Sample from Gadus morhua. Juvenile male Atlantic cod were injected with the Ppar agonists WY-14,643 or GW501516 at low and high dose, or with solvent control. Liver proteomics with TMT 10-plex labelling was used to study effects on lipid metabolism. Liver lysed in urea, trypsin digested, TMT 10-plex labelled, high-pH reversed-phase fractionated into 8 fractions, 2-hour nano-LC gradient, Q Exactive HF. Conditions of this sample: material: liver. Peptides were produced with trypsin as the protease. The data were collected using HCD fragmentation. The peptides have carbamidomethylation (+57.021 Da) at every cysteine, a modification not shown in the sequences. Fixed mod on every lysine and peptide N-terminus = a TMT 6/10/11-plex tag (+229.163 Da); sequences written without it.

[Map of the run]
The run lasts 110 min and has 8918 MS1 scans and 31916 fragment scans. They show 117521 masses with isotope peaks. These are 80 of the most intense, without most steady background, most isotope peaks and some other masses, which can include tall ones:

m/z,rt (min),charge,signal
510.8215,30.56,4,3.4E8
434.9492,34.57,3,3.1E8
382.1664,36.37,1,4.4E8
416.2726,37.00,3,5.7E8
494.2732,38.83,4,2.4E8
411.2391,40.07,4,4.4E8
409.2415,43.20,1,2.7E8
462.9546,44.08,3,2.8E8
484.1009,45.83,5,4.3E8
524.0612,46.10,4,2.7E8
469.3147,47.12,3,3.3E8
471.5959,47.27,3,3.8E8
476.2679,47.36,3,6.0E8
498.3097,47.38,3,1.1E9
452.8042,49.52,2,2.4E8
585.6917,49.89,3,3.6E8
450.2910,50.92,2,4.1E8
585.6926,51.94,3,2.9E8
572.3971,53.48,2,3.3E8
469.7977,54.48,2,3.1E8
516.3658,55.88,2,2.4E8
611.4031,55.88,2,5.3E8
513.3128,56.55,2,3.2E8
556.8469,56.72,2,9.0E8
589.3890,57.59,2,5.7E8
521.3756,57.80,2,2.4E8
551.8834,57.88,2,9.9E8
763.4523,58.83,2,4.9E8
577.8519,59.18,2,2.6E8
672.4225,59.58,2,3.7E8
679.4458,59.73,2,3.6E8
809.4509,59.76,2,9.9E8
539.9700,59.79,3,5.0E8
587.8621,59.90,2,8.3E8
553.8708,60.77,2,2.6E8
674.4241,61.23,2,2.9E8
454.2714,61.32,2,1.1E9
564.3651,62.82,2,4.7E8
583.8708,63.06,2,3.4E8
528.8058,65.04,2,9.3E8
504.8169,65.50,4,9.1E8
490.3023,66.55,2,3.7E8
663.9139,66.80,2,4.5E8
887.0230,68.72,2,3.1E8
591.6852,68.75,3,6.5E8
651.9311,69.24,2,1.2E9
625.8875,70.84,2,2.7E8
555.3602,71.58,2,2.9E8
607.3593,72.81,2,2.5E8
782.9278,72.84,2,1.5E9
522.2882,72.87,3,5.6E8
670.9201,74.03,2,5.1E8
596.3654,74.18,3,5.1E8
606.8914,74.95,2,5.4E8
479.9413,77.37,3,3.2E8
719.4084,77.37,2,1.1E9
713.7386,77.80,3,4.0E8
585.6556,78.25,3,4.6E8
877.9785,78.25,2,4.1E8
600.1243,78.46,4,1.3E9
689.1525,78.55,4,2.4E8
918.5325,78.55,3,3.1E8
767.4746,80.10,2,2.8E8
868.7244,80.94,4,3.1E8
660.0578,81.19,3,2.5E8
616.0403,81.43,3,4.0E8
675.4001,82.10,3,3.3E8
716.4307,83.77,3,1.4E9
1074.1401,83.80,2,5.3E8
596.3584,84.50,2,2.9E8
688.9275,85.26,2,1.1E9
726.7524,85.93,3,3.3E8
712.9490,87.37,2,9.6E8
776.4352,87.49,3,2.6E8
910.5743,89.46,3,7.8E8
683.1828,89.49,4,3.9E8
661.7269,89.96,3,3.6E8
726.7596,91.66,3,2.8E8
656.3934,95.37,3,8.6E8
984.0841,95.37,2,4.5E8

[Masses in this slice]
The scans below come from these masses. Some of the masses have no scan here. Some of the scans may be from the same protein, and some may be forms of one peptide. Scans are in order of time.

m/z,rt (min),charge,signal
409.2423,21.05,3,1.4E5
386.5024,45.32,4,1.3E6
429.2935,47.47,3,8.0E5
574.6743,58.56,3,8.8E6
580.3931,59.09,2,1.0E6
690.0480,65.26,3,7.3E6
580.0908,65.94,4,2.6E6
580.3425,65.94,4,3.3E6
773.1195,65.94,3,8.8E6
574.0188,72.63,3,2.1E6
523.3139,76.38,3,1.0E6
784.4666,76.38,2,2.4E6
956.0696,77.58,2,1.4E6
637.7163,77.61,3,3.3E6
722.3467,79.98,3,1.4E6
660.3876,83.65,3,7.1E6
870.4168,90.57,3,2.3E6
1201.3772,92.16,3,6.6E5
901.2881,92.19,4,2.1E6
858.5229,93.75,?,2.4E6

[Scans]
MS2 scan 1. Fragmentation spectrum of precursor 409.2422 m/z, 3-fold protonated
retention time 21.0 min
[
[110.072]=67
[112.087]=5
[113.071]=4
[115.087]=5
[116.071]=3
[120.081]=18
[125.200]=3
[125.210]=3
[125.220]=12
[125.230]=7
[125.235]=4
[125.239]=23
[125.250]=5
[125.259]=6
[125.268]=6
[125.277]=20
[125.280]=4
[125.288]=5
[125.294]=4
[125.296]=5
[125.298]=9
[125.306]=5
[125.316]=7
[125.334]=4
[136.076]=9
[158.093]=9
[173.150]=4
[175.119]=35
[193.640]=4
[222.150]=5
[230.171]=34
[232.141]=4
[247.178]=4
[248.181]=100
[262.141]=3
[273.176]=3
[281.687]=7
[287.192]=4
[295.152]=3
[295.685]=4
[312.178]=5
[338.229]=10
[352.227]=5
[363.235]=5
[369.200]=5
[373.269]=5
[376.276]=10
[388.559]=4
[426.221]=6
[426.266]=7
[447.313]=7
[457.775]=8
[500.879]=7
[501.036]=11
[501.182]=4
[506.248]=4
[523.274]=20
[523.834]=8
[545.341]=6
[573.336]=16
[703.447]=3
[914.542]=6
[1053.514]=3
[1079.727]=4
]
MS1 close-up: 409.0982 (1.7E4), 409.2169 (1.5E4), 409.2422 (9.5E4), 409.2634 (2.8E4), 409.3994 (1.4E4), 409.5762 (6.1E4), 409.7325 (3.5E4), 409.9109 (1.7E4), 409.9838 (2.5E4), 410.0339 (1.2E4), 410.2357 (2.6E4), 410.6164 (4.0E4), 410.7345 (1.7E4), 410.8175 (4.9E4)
Leading candidate: RGFIPNHR
Assignment confidence: 0.99
Fragment ions: y_1 175.119; y_2 312.178; y_3 426.221; y_4 523.274; y_4^2+ 262.141; b_1^2+ 193.640; b_2^2+ 222.150; b_3^2+ 295.685; b_4 703.447; b_4^2+ 352.227; b_6 914.542; b_6^2+ 457.775; y_1-NH3 158.093; y_2-NH3 295.152; y_4-NH3 506.248; b_2-NH3 426.266; b_3-NH3 573.336; immonium H 110.072; immonium R-NH3 112.087; immonium F 120.081; cleaved tag 230.171

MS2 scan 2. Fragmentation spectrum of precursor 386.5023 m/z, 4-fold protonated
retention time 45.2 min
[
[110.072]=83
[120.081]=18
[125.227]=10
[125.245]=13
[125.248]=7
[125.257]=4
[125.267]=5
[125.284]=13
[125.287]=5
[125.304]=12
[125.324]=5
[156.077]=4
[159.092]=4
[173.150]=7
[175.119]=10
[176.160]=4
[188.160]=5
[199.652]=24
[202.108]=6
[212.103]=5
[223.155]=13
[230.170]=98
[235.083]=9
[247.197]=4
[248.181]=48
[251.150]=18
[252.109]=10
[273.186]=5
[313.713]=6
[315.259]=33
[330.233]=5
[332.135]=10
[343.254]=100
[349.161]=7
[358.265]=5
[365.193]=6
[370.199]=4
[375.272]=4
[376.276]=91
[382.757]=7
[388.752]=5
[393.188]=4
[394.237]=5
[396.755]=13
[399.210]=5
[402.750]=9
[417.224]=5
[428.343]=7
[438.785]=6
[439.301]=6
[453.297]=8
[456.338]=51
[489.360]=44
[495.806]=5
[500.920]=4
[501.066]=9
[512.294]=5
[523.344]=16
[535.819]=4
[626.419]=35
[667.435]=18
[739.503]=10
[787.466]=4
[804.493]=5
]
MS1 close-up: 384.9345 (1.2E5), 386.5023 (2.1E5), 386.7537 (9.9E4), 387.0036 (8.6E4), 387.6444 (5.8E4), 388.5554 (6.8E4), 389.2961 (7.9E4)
Leading candidate: LLPNHLHLK
Assignment confidence: 0.99
Fragment ions: y_1 376.276; y_2 489.360; y_3 626.419; y_3^2+ 313.713; y_4 739.503; y_5^2+ 438.785; y_6^2+ 495.806; b_1 343.254; b_2 456.338; b_4 667.435; b_5 804.493; b_5^2+ 402.750; y_1-H2O 358.265; y_7-NH3^2+ 535.819; b_5-NH3 787.466; b_5-NH3^2+ 394.237; a_1 315.259; a_2 428.343; internal PN 212.103; internal HL-CO 223.155; internal HL 251.150; internal NH 252.109; internal PNH 349.161; internal NHL 365.193; immonium H 110.072; cleaved tag 230.170

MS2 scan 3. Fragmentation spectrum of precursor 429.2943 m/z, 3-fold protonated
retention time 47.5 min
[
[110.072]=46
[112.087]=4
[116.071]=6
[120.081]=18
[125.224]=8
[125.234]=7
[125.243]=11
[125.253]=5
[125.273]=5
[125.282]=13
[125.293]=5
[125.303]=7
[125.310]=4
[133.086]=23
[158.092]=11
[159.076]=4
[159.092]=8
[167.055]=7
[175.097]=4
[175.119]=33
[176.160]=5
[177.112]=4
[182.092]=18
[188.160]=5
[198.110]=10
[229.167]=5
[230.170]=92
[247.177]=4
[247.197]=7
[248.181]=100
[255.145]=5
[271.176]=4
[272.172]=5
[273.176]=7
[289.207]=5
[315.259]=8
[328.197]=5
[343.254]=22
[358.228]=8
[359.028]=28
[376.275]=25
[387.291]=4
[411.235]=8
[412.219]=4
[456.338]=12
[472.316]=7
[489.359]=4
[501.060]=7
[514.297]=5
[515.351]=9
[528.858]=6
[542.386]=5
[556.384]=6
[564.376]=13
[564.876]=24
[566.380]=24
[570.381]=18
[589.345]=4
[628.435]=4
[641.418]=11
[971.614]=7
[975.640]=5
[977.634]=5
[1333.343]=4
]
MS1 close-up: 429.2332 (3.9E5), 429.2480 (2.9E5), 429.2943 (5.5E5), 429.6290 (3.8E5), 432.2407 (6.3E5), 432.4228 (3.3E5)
Leading candidate: ILNALKR
Assignment confidence: 0.35
Other possibilities: LLNAIKR (prob. 0.35)
I/L variants: identical fragment masses.
Fragment ions (best match): y_1 175.119; y_6^2+ 472.316; b_1 343.254; b_2 456.338; b_3 570.381; b_4 641.418; b_6^2+ 556.384; y_1-NH3 158.092; y_2-NH3 515.351; y_3-NH3 628.435; a_1 315.259; a_3 542.386; immonium R-NH3 112.087; cleaved tag 230.170

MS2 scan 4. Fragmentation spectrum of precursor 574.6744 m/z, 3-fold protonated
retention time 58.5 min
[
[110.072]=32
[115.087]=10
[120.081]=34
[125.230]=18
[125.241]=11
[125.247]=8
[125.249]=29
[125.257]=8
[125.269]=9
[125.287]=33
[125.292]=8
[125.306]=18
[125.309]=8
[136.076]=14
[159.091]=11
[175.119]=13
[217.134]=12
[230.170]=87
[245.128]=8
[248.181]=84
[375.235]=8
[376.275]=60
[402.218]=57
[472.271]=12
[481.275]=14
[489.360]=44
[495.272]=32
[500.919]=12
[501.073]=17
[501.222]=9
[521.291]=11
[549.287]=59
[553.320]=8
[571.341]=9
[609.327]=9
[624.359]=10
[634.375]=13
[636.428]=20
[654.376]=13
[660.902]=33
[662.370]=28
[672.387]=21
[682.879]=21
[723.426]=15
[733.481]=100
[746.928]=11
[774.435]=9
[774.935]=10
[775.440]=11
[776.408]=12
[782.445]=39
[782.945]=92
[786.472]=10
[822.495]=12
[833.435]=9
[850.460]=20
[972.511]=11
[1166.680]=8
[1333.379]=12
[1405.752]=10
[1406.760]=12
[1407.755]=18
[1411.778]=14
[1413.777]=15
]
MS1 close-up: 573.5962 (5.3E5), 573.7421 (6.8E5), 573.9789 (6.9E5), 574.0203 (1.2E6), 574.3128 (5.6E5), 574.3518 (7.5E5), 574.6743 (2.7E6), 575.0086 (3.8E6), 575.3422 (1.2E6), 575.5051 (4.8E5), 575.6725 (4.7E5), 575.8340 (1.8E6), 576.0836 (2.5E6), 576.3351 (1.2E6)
Leading candidate: GDFINGRPFLK
Assignment confidence: 0.99
Fragment ions: y_1 376.275; y_2 489.360; y_3 636.428; y_4 733.481; y_9^2+ 660.902; b_2 402.218; b_3 549.287; b_4 662.370; b_5 776.408; b_6 833.435; b_7^2+ 495.272; b_7-NH3 972.511; a_3 521.291; a_4 634.375; immonium F 120.081; cleaved tag 230.170

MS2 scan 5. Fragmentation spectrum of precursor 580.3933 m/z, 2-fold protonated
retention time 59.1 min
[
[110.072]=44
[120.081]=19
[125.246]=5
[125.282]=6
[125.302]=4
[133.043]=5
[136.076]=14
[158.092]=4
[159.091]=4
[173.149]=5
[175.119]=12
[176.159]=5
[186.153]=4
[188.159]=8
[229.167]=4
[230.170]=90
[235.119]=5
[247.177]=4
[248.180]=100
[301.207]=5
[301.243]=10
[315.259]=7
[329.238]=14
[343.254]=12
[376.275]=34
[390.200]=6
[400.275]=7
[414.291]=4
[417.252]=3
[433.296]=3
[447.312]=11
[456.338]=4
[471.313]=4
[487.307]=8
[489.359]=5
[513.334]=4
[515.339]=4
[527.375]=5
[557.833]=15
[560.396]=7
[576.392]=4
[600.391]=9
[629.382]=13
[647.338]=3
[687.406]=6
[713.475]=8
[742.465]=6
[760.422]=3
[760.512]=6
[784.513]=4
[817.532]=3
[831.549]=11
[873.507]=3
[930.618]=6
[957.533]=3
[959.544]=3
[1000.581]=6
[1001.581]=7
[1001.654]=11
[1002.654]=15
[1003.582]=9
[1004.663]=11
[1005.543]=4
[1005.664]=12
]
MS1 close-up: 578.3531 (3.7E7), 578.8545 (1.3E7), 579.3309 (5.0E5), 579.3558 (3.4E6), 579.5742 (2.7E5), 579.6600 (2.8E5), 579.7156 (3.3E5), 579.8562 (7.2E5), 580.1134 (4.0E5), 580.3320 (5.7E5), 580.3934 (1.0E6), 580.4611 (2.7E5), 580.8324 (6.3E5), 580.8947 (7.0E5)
Leading candidate: VASLLAK
Assignment confidence: 0.99
Fragment ions: y_1 376.275; y_2 447.312; y_3 560.396; y_5 760.512; y_6 831.549; b_1 329.238; b_2 400.275; b_3 487.307; b_4 600.391; b_5 713.475; b_6 784.513; a_1 301.243; cleaved tag 230.170

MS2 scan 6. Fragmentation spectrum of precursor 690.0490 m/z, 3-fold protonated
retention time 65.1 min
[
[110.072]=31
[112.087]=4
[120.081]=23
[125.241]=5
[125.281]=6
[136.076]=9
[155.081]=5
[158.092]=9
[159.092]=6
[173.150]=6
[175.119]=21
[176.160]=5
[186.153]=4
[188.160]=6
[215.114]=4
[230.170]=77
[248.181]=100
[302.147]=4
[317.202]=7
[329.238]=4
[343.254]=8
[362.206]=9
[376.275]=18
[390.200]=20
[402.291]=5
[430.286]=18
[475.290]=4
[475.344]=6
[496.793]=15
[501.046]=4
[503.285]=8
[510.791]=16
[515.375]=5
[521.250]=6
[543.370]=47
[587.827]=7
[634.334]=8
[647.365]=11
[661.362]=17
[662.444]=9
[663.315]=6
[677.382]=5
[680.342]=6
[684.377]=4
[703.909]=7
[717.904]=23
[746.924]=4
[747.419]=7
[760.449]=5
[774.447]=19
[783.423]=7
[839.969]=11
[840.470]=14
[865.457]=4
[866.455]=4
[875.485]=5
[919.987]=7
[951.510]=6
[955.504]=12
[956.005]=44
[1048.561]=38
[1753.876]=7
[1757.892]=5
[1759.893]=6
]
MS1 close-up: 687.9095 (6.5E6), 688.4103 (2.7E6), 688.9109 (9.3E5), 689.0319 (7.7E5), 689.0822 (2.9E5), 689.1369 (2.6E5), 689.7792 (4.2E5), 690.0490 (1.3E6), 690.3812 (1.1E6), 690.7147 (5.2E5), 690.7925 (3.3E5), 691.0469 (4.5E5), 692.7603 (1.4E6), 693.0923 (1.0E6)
Leading candidate: CICKPGFLLMASGR
Assignment confidence: 0.99
Fragment ions: y_1 175.119; y_5 521.250; y_6 634.334; y_7 747.419; y_9 951.510; y_10 1048.561; y_12^2+ 783.423; b_1 390.200; b_2 503.285; b_3 663.315; b_4^2+ 510.791; b_6^2+ 587.827; b_7^2+ 661.362; b_8^2+ 717.904; b_9^2+ 774.447; b_10^2+ 839.969; b_11^2+ 875.485; y_1-NH3 158.092; y_2-NH3 215.114; y_3-NH3 302.147; a_1 362.206; a_2 475.290; precursor-NH3^3+ 684.377; immonium R-NH3 112.087; immonium F 120.081; cleaved tag 230.170; b_10^2+ M+1 840.470

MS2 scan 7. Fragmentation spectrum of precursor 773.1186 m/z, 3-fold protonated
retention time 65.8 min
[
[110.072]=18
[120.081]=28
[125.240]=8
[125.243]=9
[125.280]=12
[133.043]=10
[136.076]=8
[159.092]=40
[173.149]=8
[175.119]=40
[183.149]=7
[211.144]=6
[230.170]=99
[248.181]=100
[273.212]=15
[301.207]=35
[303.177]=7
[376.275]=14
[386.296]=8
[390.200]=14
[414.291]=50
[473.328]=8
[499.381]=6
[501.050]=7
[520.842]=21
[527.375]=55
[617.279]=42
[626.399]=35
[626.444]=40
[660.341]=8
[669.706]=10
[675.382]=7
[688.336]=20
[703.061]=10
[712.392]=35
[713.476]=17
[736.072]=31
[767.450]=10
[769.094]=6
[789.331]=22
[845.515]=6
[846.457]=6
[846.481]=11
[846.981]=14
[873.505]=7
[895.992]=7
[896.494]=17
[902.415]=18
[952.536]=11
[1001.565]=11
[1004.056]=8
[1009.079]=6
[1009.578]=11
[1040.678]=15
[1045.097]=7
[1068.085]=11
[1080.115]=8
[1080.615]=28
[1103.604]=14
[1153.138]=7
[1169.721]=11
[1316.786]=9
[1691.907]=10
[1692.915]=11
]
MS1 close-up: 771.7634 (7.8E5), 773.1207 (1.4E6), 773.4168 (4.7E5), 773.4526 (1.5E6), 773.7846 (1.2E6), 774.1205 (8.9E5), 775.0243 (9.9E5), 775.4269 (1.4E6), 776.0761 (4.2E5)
Leading candidate: ALIVSCQFEGKPLLQR
Assignment confidence: 0.99
Fragment ions: y_1 175.119; y_2 303.177; y_5 626.399; y_7 1040.678; y_7^2+ 520.842; y_8 1169.721; y_9 1316.786; y_12 1691.907; y_12^2+ 846.457; y_13^2+ 895.992; y_14^2+ 952.536; y_15^2+ 1009.079; b_1 301.207; b_2 414.291; b_3 527.375; b_4 626.444; b_5 713.476; b_6 873.505; b_7 1001.565; b_11^2+ 846.481; a_1 273.212; a_2 386.296; a_3 499.381; a_6 845.515; precursor-NH3^3+ 767.450; immonium F 120.081; immonium C(cam) 133.043; cleaved tag 230.170; b_11^2+ M+1 846.981; y_15^2+ M+1 1009.578; y_12 M+1 1692.915

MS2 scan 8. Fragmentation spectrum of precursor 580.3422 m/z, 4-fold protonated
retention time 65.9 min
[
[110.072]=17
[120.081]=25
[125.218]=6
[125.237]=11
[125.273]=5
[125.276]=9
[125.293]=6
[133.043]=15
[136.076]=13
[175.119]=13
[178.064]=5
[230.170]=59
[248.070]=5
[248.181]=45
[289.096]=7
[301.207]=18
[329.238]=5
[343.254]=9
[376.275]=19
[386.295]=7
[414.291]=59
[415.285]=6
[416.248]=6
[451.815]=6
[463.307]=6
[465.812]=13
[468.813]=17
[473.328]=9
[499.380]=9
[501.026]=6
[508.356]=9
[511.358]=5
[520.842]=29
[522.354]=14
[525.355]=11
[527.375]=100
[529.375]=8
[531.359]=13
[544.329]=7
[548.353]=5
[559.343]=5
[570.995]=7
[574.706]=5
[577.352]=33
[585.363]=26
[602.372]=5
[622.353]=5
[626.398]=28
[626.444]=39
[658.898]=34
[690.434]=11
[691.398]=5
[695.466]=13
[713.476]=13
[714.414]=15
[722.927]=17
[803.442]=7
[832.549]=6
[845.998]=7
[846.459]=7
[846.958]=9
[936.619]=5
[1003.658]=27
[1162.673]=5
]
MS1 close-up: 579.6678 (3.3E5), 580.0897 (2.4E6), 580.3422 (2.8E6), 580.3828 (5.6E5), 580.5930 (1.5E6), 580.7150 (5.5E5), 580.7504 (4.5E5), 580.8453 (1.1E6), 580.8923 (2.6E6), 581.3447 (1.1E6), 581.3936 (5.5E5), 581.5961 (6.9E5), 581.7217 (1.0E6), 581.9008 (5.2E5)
Leading candidate: ALIVSCQFEGKPLLQR picked at isotope +1
Assignment confidence: 0.99
Fragment ions: y_1 175.119; y_5 626.398; y_7^2+ 520.842; y_8^2+ 585.363; y_9^2+ 658.898; y_10^2+ 722.927; y_12^2+ 846.459; b_1 301.207; b_2 414.291; b_3 527.375; b_4 626.444; b_5 713.476; y_10-NH3^2+ 714.414; b_5-H2O 695.466; a_2 386.295; a_3 499.380; internal SC 248.070; internal CQ 289.096; internal GK 415.285; internal EGK 544.329; internal FEGK 691.398; immonium F 120.081; immonium C(cam) 133.043; cleaved tag 230.170; y_12^2+ M+1 846.958

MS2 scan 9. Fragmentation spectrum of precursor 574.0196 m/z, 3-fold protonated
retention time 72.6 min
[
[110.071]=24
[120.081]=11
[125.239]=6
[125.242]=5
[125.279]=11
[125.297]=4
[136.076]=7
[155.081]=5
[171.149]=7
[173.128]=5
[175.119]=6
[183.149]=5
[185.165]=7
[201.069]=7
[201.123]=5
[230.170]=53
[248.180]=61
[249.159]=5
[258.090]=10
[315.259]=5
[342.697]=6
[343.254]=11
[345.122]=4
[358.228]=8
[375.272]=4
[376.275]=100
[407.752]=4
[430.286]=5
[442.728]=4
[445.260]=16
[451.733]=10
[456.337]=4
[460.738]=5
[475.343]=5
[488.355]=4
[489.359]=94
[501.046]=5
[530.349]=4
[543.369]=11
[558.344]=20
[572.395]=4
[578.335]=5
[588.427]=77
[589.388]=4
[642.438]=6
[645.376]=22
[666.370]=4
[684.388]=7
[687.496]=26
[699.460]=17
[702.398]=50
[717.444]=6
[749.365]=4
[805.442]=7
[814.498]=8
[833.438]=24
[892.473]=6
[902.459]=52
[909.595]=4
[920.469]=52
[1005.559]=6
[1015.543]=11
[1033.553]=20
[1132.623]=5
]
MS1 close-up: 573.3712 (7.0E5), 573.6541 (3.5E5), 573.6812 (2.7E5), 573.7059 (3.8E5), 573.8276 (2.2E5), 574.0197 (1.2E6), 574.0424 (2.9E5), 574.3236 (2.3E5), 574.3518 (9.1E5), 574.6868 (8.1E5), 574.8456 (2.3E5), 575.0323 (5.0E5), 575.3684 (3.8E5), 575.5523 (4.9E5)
Leading candidate: QSLSGMSLVVIK
Assignment confidence: 0.99
Fragment ions: y_1 376.275; y_2 489.359; y_3 588.427; y_4 687.496; b_1 358.228; b_2 445.260; b_3 558.344; b_4 645.376; b_5 702.398; b_6 833.438; b_7 920.469; b_8 1033.553; b_9 1132.623; b_5-H2O 684.388; b_7-H2O 902.459; b_8-H2O 1015.543; a_3 530.349; a_6 805.442; a_7 892.473; a_8 1005.559; internal SL-CO 173.128; internal SL 201.123; cleaved tag 230.170

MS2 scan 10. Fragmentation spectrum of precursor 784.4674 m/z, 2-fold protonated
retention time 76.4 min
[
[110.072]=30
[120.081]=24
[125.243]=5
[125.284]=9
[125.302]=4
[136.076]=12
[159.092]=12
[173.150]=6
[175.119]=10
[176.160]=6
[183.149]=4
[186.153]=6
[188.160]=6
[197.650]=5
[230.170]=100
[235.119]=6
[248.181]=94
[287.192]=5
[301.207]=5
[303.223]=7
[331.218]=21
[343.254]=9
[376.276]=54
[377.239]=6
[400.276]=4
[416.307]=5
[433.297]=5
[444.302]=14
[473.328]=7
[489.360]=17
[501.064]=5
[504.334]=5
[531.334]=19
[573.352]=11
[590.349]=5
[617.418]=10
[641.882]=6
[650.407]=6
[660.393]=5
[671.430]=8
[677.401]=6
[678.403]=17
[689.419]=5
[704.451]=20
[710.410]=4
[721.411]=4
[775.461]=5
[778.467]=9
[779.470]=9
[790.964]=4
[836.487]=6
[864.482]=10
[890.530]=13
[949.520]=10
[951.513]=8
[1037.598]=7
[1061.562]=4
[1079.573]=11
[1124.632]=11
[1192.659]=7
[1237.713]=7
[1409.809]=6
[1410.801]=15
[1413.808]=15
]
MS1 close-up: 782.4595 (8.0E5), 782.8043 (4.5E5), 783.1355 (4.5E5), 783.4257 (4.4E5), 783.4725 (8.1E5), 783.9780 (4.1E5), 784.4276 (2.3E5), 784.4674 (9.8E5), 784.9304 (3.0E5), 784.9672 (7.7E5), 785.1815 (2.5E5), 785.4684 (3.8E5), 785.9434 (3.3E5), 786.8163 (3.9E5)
Leading candidate: TLSFWSQIK
Assignment confidence: 0.99
Fragment ions: y_1 376.276; y_2 489.360; y_3 617.418; y_4 704.451; y_5 890.530; y_6 1037.598; y_7 1124.632; y_8 1237.713; b_1 331.218; b_2 444.302; b_3 531.334; b_4 678.403; b_5 864.482; b_6 951.513; b_7 1079.573; b_8 1192.659; b_4-H2O 660.393; b_7-H2O 1061.562; a_1 303.223; a_2 416.307; a_4 650.407; a_5 836.487; precursor-H2O^2+ 775.461; immonium F 120.081; immonium W 159.092; cleaved tag 230.170

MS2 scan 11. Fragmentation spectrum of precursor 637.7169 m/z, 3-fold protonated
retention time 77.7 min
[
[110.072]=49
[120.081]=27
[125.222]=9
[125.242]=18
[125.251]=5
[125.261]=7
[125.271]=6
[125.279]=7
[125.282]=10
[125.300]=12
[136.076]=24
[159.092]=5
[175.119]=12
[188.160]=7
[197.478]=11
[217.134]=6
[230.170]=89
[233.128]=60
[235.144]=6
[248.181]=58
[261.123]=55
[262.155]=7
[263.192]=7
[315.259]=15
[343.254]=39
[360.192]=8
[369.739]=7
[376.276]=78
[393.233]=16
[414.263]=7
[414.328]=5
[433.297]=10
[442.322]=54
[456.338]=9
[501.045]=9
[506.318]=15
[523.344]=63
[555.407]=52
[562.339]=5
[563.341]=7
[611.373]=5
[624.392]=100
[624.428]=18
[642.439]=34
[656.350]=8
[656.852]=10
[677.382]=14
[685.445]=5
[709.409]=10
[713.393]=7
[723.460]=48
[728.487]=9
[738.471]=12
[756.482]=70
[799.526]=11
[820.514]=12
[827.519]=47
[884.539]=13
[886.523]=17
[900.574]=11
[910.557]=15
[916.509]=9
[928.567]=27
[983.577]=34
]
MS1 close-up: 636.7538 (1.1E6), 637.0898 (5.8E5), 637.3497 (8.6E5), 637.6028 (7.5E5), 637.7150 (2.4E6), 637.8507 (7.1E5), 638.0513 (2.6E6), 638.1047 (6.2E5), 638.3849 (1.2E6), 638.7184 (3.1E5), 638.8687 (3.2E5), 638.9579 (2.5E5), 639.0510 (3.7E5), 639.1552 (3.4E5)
Leading candidate: LVLSNATPYVTFK
Assignment confidence: 0.99
Fragment ions: y_1 376.276; y_2 523.344; y_3 624.392; y_4 723.460; y_5 886.523; y_6 983.577; b_1 343.254; b_2 442.322; b_3 555.407; b_4 642.439; b_5 756.482; b_6 827.519; b_7 928.567; y_2-NH3 506.318; b_4-H2O 624.428; b_5-H2O 738.471; b_7-H2O 910.557; a_1 315.259; a_2 414.328; a_5 728.487; a_6 799.526; a_7 900.574; internal PY-CO 233.128; internal PY 261.123; internal PYV 360.192; immonium F 120.081; immonium Y 136.076; cleaved tag 230.170

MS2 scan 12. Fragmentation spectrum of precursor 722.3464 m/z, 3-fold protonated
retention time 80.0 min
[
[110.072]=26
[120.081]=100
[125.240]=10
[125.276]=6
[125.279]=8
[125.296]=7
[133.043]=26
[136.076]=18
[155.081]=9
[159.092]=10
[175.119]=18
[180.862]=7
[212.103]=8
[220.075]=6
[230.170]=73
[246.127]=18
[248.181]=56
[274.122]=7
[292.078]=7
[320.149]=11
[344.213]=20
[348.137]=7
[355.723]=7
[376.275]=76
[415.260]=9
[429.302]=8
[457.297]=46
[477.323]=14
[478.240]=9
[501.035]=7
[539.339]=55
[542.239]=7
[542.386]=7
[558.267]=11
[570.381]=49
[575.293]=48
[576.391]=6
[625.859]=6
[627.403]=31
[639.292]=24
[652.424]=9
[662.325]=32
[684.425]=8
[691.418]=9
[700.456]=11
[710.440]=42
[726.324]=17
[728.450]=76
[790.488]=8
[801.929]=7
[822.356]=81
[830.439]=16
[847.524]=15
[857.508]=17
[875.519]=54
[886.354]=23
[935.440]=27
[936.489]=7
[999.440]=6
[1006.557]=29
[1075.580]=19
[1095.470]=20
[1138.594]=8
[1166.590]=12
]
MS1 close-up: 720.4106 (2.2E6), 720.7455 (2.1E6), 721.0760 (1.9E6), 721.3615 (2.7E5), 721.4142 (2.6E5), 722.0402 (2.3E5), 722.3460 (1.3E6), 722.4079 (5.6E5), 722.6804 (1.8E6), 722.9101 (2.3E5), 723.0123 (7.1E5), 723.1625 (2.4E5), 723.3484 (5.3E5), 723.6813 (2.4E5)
Leading candidate: NLIGTFMCICSPGYM(+15.99)R
Assignment confidence: 0.99
Fragment ions: y_1 175.119; y_4 542.239; y_5 639.292; y_5^2+ 320.149; y_6 726.324; y_7 886.354; y_8 999.440; b_1 344.213; b_2 457.297; b_3 570.381; b_4 627.403; b_5 728.450; b_6 875.519; b_7 1006.557; b_8 1166.590; y_4-CH4SO 478.240; y_5-CH4SO 575.293; y_6-CH4SO 662.325; y_7-CH4SO 822.356; y_8-CH4SO 935.440; y_9-CH4SO 1095.470; b_5-H2O 710.440; b_6-H2O 857.508; a_2 429.302; a_3 542.386; a_5 700.456; a_6 847.524; a_8 1138.594; internal PG 155.081; internal CI-CO 246.127; internal CI 274.122; internal MC 292.078; immonium F 120.081; immonium C(cam) 133.043; immonium Y 136.076; cleaved tag 230.170

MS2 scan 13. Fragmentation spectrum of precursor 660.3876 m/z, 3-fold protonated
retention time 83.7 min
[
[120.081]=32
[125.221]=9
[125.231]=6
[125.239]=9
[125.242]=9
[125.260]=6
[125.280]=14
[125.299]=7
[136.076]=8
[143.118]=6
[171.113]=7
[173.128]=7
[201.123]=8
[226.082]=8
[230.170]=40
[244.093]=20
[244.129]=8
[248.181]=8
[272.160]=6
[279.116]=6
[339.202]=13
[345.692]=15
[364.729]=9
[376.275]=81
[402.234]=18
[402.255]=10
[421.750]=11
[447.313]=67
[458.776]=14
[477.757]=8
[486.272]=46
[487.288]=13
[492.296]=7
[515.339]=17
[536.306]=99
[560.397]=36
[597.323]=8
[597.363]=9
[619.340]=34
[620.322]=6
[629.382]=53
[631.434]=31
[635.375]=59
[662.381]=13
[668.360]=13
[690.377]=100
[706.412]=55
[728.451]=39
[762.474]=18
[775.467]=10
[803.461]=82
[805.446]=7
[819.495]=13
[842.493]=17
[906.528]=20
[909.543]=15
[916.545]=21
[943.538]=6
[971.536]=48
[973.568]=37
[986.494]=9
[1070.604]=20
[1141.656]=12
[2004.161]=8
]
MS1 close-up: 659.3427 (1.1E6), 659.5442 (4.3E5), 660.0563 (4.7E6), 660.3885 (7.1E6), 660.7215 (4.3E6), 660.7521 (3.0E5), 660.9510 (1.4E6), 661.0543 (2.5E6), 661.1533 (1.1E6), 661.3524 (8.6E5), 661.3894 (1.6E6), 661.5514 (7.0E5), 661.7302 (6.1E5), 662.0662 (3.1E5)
Leading candidate: TALNVNEVFMAIAK
Assignment confidence: 0.99
Fragment ions: y_1 376.275; y_2 447.313; y_3 560.397; y_4 631.434; y_5 762.474; y_6 909.543; b_2 402.255; b_3 515.339; b_4 629.382; b_5 728.451; b_6 842.493; b_7 971.536; b_8 1070.604; a_7 943.538; immonium F 120.081; cleaved tag 230.170
Probable co-eluting peptide: FGANAILGVSLAVCK (3+), giving y_2 536.306; b_4 619.340; y_3 635.375; b_5 690.377; y_4 706.412; b_6 803.461; y_5 819.495; y_6 906.528; b_7 916.545; b_8 973.568

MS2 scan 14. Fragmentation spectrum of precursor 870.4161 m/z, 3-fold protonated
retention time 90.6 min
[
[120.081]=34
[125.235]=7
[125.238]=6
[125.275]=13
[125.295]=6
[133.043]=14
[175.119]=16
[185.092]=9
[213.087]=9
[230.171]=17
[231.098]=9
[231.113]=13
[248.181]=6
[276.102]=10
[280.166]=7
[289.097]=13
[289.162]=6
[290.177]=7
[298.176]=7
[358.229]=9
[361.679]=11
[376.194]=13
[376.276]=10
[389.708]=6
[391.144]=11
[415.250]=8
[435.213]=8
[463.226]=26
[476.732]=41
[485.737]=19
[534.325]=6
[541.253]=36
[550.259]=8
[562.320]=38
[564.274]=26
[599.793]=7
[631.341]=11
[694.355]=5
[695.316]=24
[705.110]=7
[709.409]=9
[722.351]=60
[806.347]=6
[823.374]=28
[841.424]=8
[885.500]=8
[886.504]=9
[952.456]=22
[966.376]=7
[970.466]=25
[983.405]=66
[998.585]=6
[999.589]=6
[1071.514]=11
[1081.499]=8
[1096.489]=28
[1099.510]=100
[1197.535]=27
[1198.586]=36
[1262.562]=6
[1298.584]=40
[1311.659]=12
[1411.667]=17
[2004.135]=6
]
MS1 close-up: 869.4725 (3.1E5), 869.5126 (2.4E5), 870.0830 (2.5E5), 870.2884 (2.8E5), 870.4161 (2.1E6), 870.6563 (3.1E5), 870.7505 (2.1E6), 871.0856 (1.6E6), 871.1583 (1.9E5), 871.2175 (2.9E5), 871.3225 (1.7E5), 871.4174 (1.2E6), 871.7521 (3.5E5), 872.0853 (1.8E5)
Leading candidate: QGFCFTEVLTTLCQMTSSNR
Assignment confidence: 0.99
Fragment ions: y_1 175.119; y_2 289.162; y_3 376.194; y_4 463.226; y_5 564.274; y_6 695.316; y_7 823.374; y_8 983.405; y_9 1096.489; y_10 1197.535; y_11 1298.584; y_12 1411.667; b_1 358.229; b_2 415.250; b_3 562.320; b_4 722.351; b_6 970.466; b_7 1099.510; b_8 1198.586; b_9 1311.659; y_7-NH3 806.347; y_8-NH3 966.376; b_6-H2O 952.456; b_7-H2O 1081.499; a_3 534.325; a_4 694.355; a_7 1071.514; internal TE-H2O 213.087; internal TE 231.098; internal CQ 289.097; immonium F 120.081; immonium C(cam) 133.043; cleaved tag 230.171

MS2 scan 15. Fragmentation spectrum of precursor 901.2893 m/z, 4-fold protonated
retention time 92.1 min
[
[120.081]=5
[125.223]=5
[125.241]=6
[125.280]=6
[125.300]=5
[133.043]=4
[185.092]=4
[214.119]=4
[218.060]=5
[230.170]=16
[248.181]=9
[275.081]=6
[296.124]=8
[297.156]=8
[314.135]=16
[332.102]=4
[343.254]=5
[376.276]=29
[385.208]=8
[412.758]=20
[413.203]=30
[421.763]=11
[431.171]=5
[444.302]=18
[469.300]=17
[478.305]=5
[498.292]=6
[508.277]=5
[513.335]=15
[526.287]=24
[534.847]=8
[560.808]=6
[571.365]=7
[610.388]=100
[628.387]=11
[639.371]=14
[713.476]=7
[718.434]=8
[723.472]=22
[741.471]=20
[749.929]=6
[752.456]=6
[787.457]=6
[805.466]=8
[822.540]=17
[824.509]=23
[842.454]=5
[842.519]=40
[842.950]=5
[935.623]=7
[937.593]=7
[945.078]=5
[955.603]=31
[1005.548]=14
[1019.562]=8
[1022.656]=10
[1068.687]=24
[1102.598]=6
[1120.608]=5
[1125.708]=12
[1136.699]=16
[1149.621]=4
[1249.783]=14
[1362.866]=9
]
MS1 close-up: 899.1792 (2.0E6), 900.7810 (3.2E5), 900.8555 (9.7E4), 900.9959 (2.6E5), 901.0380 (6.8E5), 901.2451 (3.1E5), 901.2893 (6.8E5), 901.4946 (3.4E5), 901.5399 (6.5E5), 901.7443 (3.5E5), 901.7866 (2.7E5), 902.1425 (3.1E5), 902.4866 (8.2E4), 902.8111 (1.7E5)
Leading candidate: LTPSITILGCNVTIPSEVIILNSIVLPHK picked at isotope +2
Assignment confidence: 0.98
Fragment ions: y_1 376.276; y_2 513.335; y_3 610.388; y_4 723.472; y_5 822.540; y_6 935.623; y_7 1022.656; y_8 1136.699; y_9 1249.783; y_10 1362.866; b_1 343.254; b_2 444.302; b_4 628.387; b_5 741.471; b_6 842.519; b_7 955.603; b_8 1068.687; b_9 1125.708; b_6-H2O 824.509; b_7-H2O 937.593; a_5 713.476; internal PS 185.092; internal NV 214.119; internal GC 218.060; internal CN 275.081; internal PSE-H2O 296.124; internal PSE 314.135; internal GCN 332.102; internal PSEV 413.203; internal GCNV 431.171; internal PSEVI 526.287; internal PSEVII 639.371; immonium C(cam) 133.043; cleaved tag 230.170

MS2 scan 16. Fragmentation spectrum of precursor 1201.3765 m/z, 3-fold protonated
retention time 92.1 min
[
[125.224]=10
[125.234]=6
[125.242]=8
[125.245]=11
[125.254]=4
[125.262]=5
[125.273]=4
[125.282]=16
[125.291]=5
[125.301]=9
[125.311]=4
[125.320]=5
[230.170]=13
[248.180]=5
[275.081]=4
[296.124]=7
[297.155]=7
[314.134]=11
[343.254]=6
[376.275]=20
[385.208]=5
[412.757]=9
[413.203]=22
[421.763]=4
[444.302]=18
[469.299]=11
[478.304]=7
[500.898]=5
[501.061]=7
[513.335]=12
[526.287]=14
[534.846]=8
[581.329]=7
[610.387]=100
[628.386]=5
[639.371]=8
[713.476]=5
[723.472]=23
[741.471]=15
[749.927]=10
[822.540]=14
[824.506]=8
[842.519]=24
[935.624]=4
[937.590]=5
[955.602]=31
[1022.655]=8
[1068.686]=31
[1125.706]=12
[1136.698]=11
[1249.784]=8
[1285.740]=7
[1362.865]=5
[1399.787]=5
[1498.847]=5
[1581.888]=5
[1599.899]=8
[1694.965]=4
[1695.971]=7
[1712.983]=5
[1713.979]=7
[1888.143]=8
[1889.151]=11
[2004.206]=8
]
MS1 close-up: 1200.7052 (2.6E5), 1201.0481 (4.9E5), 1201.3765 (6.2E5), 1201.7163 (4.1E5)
Leading candidate: LTPSITILGCNVTIPSEVIILNSIVLPHK picked at isotope +2
Assignment confidence: 0.99
Fragment ions: y_1 376.275; y_2 513.335; y_3 610.387; y_4 723.472; y_5 822.540; y_6 935.624; y_7 1022.655; y_8 1136.698; y_9 1249.784; y_10 1362.865; y_15 1888.143; b_1 343.254; b_2 444.302; b_4 628.386; b_5 741.471; b_6 842.519; b_7 955.602; b_8 1068.686; b_9 1125.706; b_10 1285.740; b_11 1399.787; b_12 1498.847; b_13 1599.899; b_14 1712.983; b_6-H2O 824.506; b_7-H2O 937.590; b_13-H2O 1581.888; b_14-H2O 1694.965; a_5 713.476; internal CN 275.081; internal PSE-H2O 296.124; internal PSE 314.134; internal PSEV 413.203; internal PSEVI 526.287; internal PSEVII 639.371; cleaved tag 230.170; b_14-H2O M+1 1695.971; b_14 M+1 1713.979; y_15 M+1 1889.151

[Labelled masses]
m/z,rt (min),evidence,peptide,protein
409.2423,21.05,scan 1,RGFIPNHR,FBN1
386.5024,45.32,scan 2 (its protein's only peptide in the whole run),LLPNHLHLK,HERPUD1 (rests on one peptide)
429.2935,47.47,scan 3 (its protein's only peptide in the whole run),ILNALKR (only a guess),"DDX46, if the peptide is right (rests on one peptide)"
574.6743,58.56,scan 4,GDFINGRPFLK,FBN1
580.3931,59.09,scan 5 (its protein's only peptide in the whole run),VASLLAK,rai14 (rests on one peptide)
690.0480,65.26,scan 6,CICKPGFLLMASGR,FBN1
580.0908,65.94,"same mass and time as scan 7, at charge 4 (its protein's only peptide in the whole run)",ALIVSCQFEGKPLLQR,BolA-like protein 2 (A0A8C5BMU1) (rests on one peptide)
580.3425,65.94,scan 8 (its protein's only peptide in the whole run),ALIVSCQFEGKPLLQR picked at isotope +1,BolA-like protein 2 (A0A8C5BMU1) (rests on one peptide)
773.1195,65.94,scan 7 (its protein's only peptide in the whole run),ALIVSCQFEGKPLLQR,BolA-like protein 2 (A0A8C5BMU1) (rests on one peptide)
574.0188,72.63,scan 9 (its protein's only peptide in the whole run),QSLSGMSLVVIK,rpa2 (rests on one peptide)
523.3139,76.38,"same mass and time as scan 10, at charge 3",TLSFWSQIK,GMPPA
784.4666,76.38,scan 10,TLSFWSQIK,GMPPA
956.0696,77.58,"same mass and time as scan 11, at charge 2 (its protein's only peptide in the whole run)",LVLSNATPYVTFK,pyroxd2 (rests on one peptide)
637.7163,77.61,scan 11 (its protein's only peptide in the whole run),LVLSNATPYVTFK,pyroxd2 (rests on one peptide)
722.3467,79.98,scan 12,NLIGTFMCICSPGYM(+15.99)R,FBN1
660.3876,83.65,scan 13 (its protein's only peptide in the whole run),TALNVNEVFMAIAK,RAB5C (rests on one peptide)
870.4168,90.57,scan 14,QGFCFTEVLTTLCQMTSSNR,FBN1
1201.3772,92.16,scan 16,LTPSITILGCNVTIPSEVIILNSIVLPHK picked at isotope +2,GMPPA
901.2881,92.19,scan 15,LTPSITILGCNVTIPSEVIILNSIVLPHK picked at isotope +2,GMPPA
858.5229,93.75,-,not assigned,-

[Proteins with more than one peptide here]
- Scans 1, 4, 6, 12 and 14: 5 peptides of Fibrillin 1 (FBN1, A0A8C5B6V1). These scans cover residues 246-253, 628-641, 1049-1059, 2300-2315 and 2368-2387 of its 2913 residues.
- Scans 10, 15 and 16: 2 peptides of GDP-mannose pyrophosphorylase Aa (GMPPA, A0A8C5D0B5). These scans cover residues 243-251 and 386-414 of its 426 residues.